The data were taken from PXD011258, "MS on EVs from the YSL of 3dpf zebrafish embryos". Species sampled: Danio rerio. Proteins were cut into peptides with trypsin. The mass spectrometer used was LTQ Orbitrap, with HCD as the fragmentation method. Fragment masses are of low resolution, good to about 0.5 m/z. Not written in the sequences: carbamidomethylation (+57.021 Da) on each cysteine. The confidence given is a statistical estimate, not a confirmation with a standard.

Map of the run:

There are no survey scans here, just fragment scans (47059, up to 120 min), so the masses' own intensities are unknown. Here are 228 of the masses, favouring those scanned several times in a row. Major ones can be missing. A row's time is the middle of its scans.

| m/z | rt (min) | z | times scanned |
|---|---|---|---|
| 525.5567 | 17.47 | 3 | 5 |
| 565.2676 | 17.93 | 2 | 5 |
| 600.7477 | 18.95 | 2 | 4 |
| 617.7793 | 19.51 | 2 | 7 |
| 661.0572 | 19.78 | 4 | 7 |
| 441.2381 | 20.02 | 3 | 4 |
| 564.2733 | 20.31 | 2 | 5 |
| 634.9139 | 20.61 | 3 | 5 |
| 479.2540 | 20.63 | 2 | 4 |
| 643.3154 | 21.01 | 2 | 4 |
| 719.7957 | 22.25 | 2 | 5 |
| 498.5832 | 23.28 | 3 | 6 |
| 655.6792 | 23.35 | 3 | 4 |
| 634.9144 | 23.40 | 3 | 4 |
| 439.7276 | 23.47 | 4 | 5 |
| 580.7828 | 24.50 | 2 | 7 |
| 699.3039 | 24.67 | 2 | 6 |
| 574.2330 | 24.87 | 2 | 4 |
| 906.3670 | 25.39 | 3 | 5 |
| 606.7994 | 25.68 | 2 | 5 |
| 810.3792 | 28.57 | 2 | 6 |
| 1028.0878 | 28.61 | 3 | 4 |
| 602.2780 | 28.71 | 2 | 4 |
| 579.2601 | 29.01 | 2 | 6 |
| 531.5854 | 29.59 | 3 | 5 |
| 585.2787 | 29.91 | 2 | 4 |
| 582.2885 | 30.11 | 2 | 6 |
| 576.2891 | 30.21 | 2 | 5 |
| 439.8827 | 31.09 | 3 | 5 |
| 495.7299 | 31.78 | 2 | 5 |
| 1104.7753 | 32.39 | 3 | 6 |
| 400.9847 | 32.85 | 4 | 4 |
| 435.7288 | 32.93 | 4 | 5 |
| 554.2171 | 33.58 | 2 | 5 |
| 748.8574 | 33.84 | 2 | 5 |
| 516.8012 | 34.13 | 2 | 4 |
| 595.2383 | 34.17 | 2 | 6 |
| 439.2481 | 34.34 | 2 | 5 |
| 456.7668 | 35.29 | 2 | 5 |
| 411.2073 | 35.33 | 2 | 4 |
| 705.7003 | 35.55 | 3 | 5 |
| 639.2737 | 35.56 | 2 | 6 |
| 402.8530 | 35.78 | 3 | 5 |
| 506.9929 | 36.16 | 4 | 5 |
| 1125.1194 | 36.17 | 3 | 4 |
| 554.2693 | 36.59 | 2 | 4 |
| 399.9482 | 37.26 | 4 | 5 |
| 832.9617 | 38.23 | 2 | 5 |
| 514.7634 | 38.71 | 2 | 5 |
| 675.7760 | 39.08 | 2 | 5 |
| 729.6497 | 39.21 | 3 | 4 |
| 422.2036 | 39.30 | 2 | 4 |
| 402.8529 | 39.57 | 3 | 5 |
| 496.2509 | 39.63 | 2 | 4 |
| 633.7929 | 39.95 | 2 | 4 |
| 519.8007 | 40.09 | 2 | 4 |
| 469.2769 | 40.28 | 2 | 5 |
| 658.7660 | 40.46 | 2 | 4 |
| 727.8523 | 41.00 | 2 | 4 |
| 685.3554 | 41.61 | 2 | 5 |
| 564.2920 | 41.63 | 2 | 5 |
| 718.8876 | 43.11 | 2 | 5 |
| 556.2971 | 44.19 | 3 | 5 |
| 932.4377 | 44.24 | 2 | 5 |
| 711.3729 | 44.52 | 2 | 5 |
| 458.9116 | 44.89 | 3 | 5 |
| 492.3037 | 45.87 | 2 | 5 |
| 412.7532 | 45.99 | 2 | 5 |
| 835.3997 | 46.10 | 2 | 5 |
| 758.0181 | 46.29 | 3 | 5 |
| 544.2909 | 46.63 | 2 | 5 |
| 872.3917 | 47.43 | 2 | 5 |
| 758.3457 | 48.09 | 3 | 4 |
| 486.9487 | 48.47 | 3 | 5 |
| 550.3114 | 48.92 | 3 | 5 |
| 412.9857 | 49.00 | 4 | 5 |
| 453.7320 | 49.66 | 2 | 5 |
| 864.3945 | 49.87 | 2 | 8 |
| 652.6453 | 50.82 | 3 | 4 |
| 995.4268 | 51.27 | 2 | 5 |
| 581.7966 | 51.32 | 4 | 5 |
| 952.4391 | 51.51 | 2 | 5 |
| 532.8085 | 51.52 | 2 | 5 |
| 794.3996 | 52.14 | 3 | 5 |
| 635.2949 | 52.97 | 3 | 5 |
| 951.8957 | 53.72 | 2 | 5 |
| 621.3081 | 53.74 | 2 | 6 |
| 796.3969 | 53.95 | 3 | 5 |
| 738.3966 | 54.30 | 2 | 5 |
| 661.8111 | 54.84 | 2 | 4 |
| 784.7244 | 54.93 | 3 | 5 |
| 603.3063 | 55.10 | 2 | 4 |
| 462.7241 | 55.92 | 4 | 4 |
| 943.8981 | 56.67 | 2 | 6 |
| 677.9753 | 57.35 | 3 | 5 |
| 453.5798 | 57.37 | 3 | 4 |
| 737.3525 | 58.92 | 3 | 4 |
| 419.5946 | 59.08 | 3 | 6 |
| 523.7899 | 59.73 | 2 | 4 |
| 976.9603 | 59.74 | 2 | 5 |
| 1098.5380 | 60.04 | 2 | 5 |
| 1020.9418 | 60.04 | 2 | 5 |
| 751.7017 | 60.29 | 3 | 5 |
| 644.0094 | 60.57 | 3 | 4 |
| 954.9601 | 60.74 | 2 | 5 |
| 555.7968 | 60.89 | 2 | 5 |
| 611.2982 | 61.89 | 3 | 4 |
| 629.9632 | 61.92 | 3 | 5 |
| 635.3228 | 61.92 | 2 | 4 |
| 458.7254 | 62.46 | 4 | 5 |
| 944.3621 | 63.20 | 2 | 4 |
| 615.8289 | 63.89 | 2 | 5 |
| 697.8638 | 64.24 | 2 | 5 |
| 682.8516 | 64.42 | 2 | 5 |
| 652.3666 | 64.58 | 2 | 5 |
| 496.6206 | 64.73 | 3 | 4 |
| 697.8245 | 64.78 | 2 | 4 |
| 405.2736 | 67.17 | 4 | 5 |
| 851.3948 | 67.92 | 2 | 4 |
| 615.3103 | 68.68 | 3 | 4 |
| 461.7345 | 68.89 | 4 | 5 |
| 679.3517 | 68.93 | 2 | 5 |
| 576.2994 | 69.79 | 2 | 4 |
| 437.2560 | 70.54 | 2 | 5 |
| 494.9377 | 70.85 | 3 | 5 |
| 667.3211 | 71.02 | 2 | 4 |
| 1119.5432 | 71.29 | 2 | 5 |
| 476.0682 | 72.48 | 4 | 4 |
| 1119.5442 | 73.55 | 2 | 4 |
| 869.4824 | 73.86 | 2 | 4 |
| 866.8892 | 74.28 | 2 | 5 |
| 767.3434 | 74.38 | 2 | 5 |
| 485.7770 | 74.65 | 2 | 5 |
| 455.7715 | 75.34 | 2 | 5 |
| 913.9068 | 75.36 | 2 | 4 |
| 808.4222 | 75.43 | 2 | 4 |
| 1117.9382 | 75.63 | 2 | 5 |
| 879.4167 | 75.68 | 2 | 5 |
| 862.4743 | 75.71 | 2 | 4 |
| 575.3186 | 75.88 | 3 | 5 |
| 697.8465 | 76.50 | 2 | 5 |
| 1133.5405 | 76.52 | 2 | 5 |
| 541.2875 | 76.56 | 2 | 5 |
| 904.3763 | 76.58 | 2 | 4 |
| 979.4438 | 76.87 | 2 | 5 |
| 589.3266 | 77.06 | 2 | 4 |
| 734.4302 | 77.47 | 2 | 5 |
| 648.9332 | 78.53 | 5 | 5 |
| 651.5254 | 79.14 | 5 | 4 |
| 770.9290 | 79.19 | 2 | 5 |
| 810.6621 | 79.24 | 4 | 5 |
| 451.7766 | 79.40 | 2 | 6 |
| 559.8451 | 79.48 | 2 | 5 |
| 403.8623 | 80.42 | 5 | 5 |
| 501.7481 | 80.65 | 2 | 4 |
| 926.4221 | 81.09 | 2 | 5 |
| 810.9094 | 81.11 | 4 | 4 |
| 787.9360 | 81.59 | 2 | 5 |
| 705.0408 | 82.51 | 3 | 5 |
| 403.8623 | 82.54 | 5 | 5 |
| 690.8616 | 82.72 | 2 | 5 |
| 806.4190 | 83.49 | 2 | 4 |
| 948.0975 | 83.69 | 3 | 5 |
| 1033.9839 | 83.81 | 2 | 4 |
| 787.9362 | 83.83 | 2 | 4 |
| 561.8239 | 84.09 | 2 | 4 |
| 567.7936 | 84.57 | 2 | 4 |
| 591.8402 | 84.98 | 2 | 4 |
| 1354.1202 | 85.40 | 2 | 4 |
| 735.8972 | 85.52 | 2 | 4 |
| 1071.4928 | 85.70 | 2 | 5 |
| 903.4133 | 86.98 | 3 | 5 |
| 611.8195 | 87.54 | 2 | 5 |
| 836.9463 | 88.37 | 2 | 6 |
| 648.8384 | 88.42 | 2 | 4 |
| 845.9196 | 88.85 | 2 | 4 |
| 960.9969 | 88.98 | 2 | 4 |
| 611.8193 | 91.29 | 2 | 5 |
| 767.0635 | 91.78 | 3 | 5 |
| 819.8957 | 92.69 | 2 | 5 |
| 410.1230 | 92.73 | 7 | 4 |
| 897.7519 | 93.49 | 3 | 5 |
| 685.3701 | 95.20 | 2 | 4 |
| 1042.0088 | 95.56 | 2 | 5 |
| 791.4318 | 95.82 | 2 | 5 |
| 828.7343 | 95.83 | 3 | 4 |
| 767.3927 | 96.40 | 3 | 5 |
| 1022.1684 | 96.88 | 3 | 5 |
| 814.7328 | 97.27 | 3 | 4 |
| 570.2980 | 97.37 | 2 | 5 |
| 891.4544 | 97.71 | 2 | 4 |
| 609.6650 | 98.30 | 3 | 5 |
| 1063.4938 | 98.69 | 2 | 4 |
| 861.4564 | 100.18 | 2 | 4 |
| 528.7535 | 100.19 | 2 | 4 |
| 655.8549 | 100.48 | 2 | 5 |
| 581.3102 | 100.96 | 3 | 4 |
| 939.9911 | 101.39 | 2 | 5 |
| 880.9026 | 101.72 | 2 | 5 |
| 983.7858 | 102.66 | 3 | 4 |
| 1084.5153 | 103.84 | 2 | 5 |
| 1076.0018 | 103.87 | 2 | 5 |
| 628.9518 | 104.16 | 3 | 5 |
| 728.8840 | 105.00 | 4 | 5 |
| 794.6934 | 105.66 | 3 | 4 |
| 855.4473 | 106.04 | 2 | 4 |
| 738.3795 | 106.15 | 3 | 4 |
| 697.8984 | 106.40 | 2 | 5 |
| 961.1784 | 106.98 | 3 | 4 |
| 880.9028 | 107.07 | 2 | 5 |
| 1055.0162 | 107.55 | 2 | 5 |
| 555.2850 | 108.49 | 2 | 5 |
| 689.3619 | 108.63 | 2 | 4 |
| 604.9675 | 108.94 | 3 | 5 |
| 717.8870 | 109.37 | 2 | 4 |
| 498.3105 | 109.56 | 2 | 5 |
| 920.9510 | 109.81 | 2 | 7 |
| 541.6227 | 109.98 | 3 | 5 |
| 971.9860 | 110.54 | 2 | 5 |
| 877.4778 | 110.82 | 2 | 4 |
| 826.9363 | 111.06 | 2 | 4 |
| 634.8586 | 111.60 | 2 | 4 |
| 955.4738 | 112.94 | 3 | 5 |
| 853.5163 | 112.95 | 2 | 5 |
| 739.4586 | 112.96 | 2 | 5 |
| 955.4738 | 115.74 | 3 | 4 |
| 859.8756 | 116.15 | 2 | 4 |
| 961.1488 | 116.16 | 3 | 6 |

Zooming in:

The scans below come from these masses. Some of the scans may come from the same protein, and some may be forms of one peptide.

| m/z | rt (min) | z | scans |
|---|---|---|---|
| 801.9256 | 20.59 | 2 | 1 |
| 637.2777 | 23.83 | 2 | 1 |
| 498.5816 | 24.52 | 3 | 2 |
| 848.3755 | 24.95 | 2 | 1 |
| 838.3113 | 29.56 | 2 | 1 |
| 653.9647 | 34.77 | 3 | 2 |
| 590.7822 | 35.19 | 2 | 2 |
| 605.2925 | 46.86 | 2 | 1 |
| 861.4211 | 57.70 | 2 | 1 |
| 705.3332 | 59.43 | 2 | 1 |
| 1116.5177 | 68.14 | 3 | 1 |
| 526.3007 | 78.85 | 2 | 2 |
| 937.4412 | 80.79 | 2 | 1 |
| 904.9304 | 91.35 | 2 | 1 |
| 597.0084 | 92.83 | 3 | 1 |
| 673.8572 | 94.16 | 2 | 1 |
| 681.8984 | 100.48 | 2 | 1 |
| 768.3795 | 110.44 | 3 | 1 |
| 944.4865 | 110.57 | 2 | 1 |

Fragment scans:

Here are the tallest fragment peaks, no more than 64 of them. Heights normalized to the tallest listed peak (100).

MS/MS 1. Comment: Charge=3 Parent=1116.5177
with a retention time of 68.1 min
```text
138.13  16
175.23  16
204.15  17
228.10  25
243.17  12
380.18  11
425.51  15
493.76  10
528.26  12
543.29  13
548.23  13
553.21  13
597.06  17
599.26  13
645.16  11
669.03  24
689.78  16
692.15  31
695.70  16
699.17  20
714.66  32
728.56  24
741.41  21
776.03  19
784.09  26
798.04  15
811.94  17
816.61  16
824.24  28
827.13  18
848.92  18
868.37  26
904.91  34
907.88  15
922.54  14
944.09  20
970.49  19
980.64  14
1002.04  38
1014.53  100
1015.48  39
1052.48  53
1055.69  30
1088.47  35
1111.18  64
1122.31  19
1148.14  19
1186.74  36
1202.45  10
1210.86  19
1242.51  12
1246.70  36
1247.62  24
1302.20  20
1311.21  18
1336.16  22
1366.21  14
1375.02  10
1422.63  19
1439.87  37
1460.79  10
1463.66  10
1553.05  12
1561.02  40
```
Likeliest peptide: GAVIEEEQASDTDTKDTENQGDPASLALAESR [probable, 90%]
Peak labels:
- y10 or b10, 1014.53
- y29^2, 1561.02
- y19^2, 1002.04
- y27^2, 1439.87
- y12, 1186.74
- y24^2, 1246.70
- b3, 228.10
- b7, 728.56
- y7-H2O, 741.41
- y1, 175.23
- y26-H2O^2, 1366.21
- b6, 599.26
- y7^2, 380.18
- y26^2, 1375.02

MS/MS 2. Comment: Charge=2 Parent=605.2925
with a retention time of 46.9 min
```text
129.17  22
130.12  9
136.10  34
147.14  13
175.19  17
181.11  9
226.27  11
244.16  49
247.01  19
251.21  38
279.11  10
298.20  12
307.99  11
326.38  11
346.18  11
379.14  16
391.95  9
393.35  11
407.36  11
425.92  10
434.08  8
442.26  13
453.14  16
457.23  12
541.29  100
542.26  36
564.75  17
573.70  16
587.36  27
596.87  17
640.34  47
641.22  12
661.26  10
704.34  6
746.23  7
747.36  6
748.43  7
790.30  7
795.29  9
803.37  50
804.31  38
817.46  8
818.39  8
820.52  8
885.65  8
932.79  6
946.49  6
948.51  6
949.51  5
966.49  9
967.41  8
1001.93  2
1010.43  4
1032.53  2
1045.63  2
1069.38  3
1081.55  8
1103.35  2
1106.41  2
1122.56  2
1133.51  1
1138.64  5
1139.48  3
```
Likeliest peptide: AGN(deam)YYVPAEPK [probable, 95%]
Peak labels:
- y5, 541.29
- y7, 803.37
- y2, 244.16
- y6, 640.34
- y5 13C, 542.26
- Imm-Y, 136.10
- b2, 129.17
- a4, 379.14
- y1, 147.14
- y6 13C, 641.22
- y7-H2O^2, 393.35
- y8, 966.49
- y9, 1081.55
- b7-H2O, 748.43
- y10, 1138.64
- y10 13C, 1139.48

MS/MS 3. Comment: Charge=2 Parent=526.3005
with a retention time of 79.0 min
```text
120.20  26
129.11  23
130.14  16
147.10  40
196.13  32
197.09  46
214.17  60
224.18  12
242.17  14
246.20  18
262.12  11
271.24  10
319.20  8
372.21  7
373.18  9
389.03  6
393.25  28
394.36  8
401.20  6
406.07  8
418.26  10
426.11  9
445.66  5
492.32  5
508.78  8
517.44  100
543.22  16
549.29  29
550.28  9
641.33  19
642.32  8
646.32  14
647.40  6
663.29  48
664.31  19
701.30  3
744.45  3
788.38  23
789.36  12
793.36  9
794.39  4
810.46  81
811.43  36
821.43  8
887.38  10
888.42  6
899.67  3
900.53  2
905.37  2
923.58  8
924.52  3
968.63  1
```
Likeliest peptide: QIFNGVFVK [secure, 99%]
Peak labels:
- precursor-H2O^2, 517.44
- y7, 810.46
- a2, 214.17
- y6, 663.29
- y1, 147.10
- y7 13C, 811.43
- y5, 549.29
- y3, 393.25
- Imm-F, 120.20
- b7-H2O, 788.38
- y1-H2O, 129.11
- y6 13C, 664.31
- b6-H2O, 641.33
- y2, 246.20
- b5-NH3, 543.22
- b2, 242.17
- y6-NH3, 646.32
- b2-H2O, 224.18
- b8-H2O, 887.38
- y7-NH3, 793.36
- y5 13C, 550.28
- y8, 923.58
- y3 13C, 394.36
- b3-NH3, 372.21
- y6-NH3 13C, 647.40
- y4, 492.32
- y7-NH3 13C, 794.39
- y8 13C, 924.52

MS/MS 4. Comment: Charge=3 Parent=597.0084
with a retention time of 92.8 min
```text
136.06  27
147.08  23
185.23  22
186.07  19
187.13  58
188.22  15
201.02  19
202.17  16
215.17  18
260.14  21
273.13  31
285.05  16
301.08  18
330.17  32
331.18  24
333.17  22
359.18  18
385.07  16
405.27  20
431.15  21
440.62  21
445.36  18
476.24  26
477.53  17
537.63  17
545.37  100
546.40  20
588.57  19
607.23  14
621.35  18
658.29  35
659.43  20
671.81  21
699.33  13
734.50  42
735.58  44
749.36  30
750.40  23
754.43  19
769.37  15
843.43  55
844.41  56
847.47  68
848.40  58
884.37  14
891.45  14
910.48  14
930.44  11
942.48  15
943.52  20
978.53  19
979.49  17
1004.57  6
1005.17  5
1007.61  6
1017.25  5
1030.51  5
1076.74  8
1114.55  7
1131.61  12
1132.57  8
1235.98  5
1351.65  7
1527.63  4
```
Likeliest peptide: KLYESLLVGQLPDVSK [secure, 99%]
Peak labels:
- y5, 545.37
- b7, 847.47
- y8, 843.43
- b6, 734.50
- y6, 658.29
- y6^2, 330.17
- y5^2, 273.13
- Imm-Y, 136.06
- y1, 147.08
- y3, 333.17
- b12^2, 671.81
- y4-NH3, 431.15
- b3, 405.27
- y5 13C, 546.40
- y6 13C, 659.43
- b5, 621.35
- y7-NH3 or b14-H2O^2, 769.37
- y9, 942.48
- b10, 1131.61
- b10 13C, 1132.57
- b10-NH3, 1114.55

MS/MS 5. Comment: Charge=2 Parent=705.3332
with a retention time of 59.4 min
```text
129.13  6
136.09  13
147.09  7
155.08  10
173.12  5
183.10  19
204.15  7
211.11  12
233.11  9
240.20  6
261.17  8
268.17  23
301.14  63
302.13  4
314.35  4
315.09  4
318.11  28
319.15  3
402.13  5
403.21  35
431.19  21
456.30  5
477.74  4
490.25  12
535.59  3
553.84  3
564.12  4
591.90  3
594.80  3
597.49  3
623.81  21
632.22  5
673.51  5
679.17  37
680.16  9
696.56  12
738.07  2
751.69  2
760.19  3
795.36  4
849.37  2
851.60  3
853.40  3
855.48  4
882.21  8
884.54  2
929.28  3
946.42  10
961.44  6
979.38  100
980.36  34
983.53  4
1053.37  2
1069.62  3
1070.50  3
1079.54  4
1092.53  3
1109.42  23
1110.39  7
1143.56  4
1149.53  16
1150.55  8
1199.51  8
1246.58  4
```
Likeliest peptide: YPGLPSYSEDPGK [secure, 99%]
Peak labels:
- y9, 979.38
- y3, 301.14
- a4, 403.21
- y9 13C, 980.36
- b3, 318.11
- b10, 1109.42
- y12^2, 623.81
- b4, 431.19
- y11, 1149.53
- precursor-H2O^2, 696.56
- y9^2, 490.25
- a2, 233.11
- y8, 882.21
- b2, 261.17
- y11 13C, 1150.55
- y1, 147.09
- b10 13C, 1110.39
- y2, 204.15
- y9-H2O, 961.44
- y1-H2O, 129.13
- y6, 632.22
- y12, 1246.58
- y7, 795.36
- y10, 1092.53

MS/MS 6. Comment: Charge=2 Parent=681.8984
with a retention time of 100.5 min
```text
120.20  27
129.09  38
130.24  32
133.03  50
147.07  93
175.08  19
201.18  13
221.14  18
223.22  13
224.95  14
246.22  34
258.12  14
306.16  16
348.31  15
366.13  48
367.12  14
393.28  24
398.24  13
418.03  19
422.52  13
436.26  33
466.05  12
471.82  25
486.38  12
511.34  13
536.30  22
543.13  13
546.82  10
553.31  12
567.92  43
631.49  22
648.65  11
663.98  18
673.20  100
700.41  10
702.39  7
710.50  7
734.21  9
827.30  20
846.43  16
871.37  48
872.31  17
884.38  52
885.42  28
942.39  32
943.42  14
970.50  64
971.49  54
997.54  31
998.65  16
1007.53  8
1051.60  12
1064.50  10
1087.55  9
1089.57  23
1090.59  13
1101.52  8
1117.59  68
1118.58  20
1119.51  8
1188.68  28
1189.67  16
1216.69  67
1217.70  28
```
Likeliest peptide: no confident match

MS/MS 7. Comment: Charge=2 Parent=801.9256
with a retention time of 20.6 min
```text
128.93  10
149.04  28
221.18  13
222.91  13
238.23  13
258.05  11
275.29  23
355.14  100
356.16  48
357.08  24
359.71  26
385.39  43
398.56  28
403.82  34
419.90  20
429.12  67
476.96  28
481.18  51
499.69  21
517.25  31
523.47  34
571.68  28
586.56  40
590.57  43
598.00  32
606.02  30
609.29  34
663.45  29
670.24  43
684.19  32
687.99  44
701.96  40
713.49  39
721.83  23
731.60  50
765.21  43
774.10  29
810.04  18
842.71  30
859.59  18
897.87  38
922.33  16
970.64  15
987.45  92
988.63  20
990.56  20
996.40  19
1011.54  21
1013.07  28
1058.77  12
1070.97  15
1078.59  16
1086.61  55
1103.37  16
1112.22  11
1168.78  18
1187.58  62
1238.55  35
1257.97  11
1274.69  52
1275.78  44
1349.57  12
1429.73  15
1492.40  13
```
Likeliest peptide: VTQSTVQQQSIQQK [secure, 99%]
Peak labels:
- y8, 987.45
- y10, 1187.58
- y9, 1086.61
- y11, 1274.69
- y6, 731.60
- y11 13C, 1275.78
- y12^2, 701.96
- b5, 517.25
- y2, 275.29
- y8 13C, 988.63
- y7, 859.59
- y2-NH3, 258.05

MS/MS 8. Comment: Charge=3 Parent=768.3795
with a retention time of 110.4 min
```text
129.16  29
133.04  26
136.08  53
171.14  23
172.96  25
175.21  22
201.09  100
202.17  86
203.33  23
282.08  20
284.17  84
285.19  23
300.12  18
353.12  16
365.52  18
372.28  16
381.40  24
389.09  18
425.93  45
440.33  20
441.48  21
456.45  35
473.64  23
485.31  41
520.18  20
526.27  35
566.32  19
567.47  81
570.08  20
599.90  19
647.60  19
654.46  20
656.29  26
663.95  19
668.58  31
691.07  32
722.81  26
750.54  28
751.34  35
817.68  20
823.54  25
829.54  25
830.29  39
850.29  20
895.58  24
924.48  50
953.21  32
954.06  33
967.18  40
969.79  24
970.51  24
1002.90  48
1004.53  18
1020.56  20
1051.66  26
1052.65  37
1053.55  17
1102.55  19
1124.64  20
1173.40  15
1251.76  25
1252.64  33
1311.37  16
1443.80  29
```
Likeliest peptide: EAVVDMSKPFM(ox)QTGLSFIMR [probable, 90%]; else EAVVDM(ox)SKPFMQTGLSFIMR [outside chance, 10%]
Peak labels for the first candidate:
- b2, 201.09
- y8, 924.48
- y17^2, 1002.90
- y14^2, 830.29
- y9, 1052.65
- y16^2, 953.21
- y12, 1443.80
- y12^2, 722.81
- b11, 1251.76
- y7, 823.54
- y15^2, 895.58
- b4-H2O, 381.40
- y1, 175.21
- y4, 566.32
- b3, 300.12
- y9 13C, 1053.55

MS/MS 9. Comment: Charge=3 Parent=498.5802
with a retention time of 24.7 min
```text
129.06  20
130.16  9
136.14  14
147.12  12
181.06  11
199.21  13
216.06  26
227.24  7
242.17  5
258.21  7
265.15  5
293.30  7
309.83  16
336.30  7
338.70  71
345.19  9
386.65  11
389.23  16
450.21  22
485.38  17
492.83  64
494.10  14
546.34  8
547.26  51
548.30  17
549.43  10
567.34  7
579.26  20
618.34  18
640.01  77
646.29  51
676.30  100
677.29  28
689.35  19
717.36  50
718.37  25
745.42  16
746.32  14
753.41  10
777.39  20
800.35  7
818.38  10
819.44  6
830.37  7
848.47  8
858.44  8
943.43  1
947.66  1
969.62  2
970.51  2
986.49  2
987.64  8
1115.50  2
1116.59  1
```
Likeliest peptide: FRGGEVATPESSEK [secure, 99%]
Peak labels:
- y6, 676.30
- y6^2, 338.70
- precursor-H2O^3, 492.83
- b5, 547.26
- b6, 646.29
- b7, 717.36
- y6 13C, 677.29
- b7 13C, 718.37
- y4, 450.21
- y1-H2O, 129.06
- y7, 777.39
- y5, 579.26
- a6, 618.34
- b5 13C, 548.30
- y7^2, 389.23
- y1, 147.12
- b3^2, 181.06
- b8, 818.38
- y3-H2O, 345.19
- y8, 848.47
- y2-H2O, 258.21
- b8-H2O, 800.35
- y11^2, 567.34
- y8-H2O, 830.37
- b8 13C, 819.44

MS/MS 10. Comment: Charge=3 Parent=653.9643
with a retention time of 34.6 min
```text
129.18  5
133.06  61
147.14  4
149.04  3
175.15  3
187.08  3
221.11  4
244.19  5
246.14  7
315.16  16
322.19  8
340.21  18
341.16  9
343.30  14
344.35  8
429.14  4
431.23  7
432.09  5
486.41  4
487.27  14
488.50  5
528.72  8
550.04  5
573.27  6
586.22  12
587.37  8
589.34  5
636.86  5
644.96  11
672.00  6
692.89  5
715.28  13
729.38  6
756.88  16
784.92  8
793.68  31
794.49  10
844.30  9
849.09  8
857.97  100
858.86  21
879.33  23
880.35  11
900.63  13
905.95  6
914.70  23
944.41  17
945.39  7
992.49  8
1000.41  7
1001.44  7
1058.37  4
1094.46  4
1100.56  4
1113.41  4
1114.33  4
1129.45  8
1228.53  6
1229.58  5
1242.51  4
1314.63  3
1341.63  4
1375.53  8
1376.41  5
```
Likeliest peptide: TTHFVEGGDAGNREDQIN [secure, 99%]
Peak labels:
- b16^2, 857.97
- y1, 133.06
- b15^2, 793.68
- y16^2, 879.33
- b17^2, 914.70
- b3, 340.21
- b9, 944.41
- b4, 487.27
- b6, 715.28
- b16-H2O^2, 849.09
- b15-H2O^2, 784.92
- b3-H2O, 322.19
- y2, 246.14
- y12-NH3, 1228.53
- b13^2, 672.00
- y12-NH3 13C, 1229.58
- b4^2, 244.19
- a2, 175.15

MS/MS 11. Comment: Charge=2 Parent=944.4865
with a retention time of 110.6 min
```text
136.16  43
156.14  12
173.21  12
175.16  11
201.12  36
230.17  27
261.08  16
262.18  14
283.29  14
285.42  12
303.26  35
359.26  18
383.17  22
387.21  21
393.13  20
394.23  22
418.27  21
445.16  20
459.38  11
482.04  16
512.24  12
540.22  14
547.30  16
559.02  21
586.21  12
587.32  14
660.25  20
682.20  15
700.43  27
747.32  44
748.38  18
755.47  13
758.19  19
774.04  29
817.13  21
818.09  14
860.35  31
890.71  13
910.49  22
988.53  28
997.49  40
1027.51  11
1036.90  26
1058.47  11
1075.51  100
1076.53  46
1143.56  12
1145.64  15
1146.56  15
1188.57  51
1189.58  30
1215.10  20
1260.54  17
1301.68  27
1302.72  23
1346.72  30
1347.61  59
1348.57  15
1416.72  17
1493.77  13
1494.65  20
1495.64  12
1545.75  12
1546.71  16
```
Likeliest peptide: no reliable match

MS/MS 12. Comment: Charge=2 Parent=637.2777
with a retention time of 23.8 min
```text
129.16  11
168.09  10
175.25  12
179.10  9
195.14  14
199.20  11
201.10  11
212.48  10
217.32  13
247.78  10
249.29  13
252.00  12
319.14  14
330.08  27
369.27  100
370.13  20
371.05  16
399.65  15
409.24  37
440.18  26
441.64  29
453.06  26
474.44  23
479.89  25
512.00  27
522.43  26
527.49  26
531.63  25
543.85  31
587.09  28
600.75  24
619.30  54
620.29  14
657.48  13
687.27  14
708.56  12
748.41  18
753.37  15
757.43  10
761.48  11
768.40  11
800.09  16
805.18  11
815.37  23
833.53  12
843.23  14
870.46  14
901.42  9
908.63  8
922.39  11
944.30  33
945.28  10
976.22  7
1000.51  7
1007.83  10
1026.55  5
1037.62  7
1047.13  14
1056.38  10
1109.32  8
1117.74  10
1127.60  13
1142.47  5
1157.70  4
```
Likeliest peptide: (ac)-ASEEQCSAPPR [secure, 99%]
Peak labels:
- y3, 369.27
- y8, 944.30
- b5, 587.09
- b3, 330.08
- y4, 440.18
- y7, 815.37
- y3 13C, 370.13
- y6, 687.27
- y1, 175.25
- b2, 201.10
- y8 13C, 945.28
- y9-NH3, 1056.38
- y10-H2O, 1142.47

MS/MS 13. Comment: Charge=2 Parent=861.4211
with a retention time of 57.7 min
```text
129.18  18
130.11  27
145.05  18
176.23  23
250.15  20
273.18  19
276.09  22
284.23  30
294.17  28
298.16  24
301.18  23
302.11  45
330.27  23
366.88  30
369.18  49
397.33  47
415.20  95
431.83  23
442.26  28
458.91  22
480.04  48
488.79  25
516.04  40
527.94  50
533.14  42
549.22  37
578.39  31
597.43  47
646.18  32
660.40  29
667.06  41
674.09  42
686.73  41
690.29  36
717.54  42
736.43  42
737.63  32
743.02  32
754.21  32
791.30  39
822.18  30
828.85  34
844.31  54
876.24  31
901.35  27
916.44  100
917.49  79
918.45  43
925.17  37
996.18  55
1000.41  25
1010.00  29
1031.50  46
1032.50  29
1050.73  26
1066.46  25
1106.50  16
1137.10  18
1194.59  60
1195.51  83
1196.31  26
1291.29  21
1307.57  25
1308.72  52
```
Likeliest peptide: ETALLYDPQTSANGNK [probable, 90%]
Peak labels:
- y9, 916.44
- b4, 415.20
- y11, 1194.59
- y10, 1031.50
- b3, 302.11
- y10 13C, 1032.50
- y1-NH3, 130.11
- y12, 1307.57
- y3-NH3, 301.18
- y9^2, 458.91
- y1-H2O, 129.18

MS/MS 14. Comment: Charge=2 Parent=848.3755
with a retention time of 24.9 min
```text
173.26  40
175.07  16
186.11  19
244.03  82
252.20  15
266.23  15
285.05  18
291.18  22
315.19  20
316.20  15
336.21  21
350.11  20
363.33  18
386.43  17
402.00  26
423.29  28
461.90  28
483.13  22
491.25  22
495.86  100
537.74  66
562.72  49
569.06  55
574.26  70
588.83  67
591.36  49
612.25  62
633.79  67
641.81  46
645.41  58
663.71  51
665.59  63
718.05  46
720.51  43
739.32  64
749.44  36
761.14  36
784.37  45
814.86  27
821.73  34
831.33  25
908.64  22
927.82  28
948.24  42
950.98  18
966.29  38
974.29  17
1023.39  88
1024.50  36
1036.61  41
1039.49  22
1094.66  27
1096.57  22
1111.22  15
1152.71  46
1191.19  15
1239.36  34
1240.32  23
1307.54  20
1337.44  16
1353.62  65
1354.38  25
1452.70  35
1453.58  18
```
Likeliest peptide: TAAVNSEGTNCPSTMR [secure, 99%]
Peak labels:
- y9, 1023.39
- b3, 244.03
- y12, 1353.62
- y5, 591.36
- y10, 1152.71
- b2, 173.26
- y8, 966.29
- y9 13C, 1024.50
- y13, 1452.70
- y11, 1239.36
- b9, 831.33
- y11 13C, 1240.32
- a4, 315.19
- y13 13C, 1453.58
- y1, 175.07

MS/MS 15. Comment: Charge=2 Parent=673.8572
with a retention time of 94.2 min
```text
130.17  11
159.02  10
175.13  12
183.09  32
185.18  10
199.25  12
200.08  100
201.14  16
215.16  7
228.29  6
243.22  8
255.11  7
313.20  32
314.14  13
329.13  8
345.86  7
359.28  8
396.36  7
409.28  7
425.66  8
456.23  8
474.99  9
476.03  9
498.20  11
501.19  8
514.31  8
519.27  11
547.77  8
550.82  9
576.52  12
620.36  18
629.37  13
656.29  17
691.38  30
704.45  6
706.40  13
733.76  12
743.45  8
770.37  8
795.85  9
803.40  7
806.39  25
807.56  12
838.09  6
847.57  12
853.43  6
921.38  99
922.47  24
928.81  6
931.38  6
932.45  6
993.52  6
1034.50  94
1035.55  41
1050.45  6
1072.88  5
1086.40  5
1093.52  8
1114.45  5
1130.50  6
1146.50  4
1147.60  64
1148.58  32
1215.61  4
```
Likeliest peptide: AQILDDAFNLAR [secure, 99%]
Peak labels:
- b2, 200.08
- y8, 921.38
- y9, 1034.50
- y10, 1147.60
- y9 13C, 1035.55
- b2-NH3, 183.09
- b3, 313.20
- y10 13C, 1148.58
- y6, 691.38
- y7, 806.39
- y8 13C, 922.47
- y5, 620.36
- b6, 656.29
- y11-H2O^2, 629.37
- y1, 175.13
- y7 13C, 807.56
- y3, 359.28
- y4-NH3, 456.23
- b4-NH3, 409.28
- y10-NH3, 1130.50

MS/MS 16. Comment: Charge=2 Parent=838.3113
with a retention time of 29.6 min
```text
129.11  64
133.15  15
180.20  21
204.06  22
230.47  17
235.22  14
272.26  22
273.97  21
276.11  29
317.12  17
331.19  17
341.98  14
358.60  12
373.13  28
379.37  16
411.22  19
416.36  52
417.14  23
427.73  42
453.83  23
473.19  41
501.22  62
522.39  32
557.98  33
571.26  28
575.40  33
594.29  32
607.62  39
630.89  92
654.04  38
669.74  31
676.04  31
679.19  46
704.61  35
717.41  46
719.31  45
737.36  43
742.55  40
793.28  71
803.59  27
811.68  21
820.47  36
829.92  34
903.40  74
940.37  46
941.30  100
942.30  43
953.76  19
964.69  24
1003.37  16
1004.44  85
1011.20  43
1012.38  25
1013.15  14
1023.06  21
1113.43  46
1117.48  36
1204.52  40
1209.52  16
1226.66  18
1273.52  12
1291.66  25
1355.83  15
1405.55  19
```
Likeliest peptide: SSCDNTAFGCCPDGK [probable, 90%]
Peak labels:
- y7, 793.28
- y1-H2O, 129.11
- y4, 416.36
- y8, 940.37
- y2, 204.06
- y11, 1226.66
- b3-H2O, 317.12
- y11-NH3, 1209.52

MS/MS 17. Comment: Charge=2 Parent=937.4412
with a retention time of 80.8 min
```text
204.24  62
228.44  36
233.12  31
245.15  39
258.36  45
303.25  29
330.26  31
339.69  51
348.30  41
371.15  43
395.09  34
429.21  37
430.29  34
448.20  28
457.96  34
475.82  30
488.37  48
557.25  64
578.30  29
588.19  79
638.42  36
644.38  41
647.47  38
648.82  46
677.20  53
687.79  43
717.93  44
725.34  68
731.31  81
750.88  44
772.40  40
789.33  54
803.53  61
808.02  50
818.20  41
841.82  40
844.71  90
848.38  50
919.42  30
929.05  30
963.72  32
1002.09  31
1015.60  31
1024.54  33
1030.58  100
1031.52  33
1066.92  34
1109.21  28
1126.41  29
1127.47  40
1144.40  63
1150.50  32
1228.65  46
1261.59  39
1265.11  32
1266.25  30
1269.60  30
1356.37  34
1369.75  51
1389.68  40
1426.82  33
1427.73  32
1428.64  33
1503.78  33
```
Likeliest peptide: CASEGPELWISSPSTPR [probable, 90%]
Peak labels:
- y9, 1030.58
- y8, 844.71
- b7 or y7, 731.31
- y5, 557.25
- a2, 204.24
- y12, 1369.75
- y6, 644.38
- y9 13C, 1031.52
- y13, 1426.82
- y13 13C, 1427.73
- y10-NH3 or b10-NH3, 1126.41
- b4, 448.20

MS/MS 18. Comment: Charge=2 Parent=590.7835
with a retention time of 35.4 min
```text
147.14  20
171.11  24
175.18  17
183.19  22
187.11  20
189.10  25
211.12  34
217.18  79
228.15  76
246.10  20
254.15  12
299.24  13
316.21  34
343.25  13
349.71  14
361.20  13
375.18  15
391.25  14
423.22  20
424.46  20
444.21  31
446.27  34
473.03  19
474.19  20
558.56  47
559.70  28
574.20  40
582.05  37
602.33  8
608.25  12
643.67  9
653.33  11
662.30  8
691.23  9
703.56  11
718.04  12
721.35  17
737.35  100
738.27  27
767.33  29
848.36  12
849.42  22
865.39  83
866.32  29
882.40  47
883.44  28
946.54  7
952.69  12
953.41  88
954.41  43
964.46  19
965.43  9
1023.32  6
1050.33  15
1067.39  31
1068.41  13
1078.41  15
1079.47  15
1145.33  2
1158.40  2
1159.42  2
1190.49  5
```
Likeliest peptide: LNADNTEFTR [secure, 99%]
Peak labels:
- y8, 953.41
- y7-NH3, 865.39
- b2, 228.15
- y7, 882.40
- y8 13C, 954.41
- precursor-H2O^2, 582.05
- b2-NH3, 211.12
- y9, 1067.39
- y7-NH3 13C, 866.32
- y6, 767.33
- y7 13C, 883.44
- y3, 423.22
- y1, 175.18
- y9 13C, 1068.41
- b3, 299.24
- y5, 653.33

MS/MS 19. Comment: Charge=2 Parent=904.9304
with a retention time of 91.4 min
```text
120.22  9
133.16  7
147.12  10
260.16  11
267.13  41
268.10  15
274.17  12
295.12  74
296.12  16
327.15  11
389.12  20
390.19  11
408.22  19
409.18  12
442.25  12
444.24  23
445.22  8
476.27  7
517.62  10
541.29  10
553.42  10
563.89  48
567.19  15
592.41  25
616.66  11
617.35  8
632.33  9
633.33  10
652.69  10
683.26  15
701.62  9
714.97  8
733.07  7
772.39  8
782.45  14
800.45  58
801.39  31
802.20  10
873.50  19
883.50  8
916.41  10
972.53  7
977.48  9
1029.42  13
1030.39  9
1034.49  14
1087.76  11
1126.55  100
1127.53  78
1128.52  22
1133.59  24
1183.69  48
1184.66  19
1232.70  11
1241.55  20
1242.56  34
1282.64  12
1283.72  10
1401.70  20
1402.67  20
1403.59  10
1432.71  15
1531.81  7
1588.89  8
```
Likeliest peptide: FFLCDPNDPAGSEVIK [secure, 99%]
Peak labels:
- y11, 1126.55
- y11 13C, 1127.53
- b2, 295.12
- y8, 800.45
- y11^2, 563.89
- a2, 267.13
- y8 13C, 801.39
- y12, 1241.55
- y13 13C, 1402.67
- y13, 1401.70
- b3, 408.22
- b5, 683.26
- y8-H2O, 782.45
- y10, 1029.42
- y2, 260.16
- y1, 147.12
- y10 13C, 1030.39
- y6, 632.33
- b14-H2O, 1531.81

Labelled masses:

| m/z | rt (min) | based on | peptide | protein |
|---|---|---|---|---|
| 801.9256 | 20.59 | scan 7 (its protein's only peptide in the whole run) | VTQSTVQQQSIQQK | xirp2a (rests on one peptide) |
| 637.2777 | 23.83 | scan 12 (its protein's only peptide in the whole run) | (ac)-ASEEQCSAPPR | dolpp1 (rests on one peptide) |
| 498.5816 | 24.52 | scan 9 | FRGGEVATPESSEK | si:ch211-251b21.1 |
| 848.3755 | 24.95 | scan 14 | TAAVNSEGTNCPSTMR | agrn |
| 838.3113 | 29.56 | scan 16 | SSCDNTAFGCCPDGK | agrn |
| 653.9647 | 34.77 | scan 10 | TTHFVEGGDAGNREDQIN | rpl7 |
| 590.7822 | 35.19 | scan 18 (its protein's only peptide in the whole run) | LNADNTEFTR | rrp12 (rests on one peptide) |
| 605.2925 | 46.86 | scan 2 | AGN(deam)YYVPAEPK | rpl7 |
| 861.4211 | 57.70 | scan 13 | ETALLYDPQTSANGNK | anpepa |
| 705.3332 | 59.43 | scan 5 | YPGLPSYSEDPGK | pon3.1 |
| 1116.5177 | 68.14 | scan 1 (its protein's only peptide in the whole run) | GAVIEEEQASDTDTKDTENQGDPASLALAESR | man1b1b (rests on one peptide) |
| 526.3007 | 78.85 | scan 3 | QIFNGVFVK | rpl7 |
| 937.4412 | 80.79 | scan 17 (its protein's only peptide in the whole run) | CASEGPELWISSPSTPR | si:ch211-183d21.1 (rests on one peptide) |
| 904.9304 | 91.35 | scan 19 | FFLCDPNDPAGSEVIK | pon3.1 |
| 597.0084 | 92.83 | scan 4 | KLYESLLVGQLPDVSK | gys1 |
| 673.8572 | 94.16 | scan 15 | AQILDDAFNLAR | anpepa |
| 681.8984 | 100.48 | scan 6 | unassigned | - |
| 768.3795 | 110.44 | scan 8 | EAVVDMSKPFM(ox)QTGLSFIMR (site uncertain) | si:ch211-251b21.1 |
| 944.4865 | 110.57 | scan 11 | unassigned | - |

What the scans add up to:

- Scans 2, 3 and 10: 3 peptides of Large ribosomal subunit protein uL30 (rpl7, Q6Q417). These scans cover residues 76-86, 114-122 and 222-239 of its 246 residues.
- Scans 5 and 19: 2 peptides of Paraoxonase (pon3.1, E7FFZ8). These scans cover residues 72-84 and 291-306 of its 356 residues.
- Scans 8 and 9: 2 peptides of Glutamate receptor (si:ch211-251b21.1, B8JLR6). These scans cover residues 107-126 and 442-455 of its 458 residues.
- Scans 13 and 15: 2 peptides of Aminopeptidase N (anpepa, A0A8N7TCP8). These scans cover residues 356-371 and 652-663 of its 960 residues.
- Scans 14 and 16: 2 peptides of Agrin (agrn, A0A8M9PKT2). These scans cover residues 1100-1130 of its 2056 residues.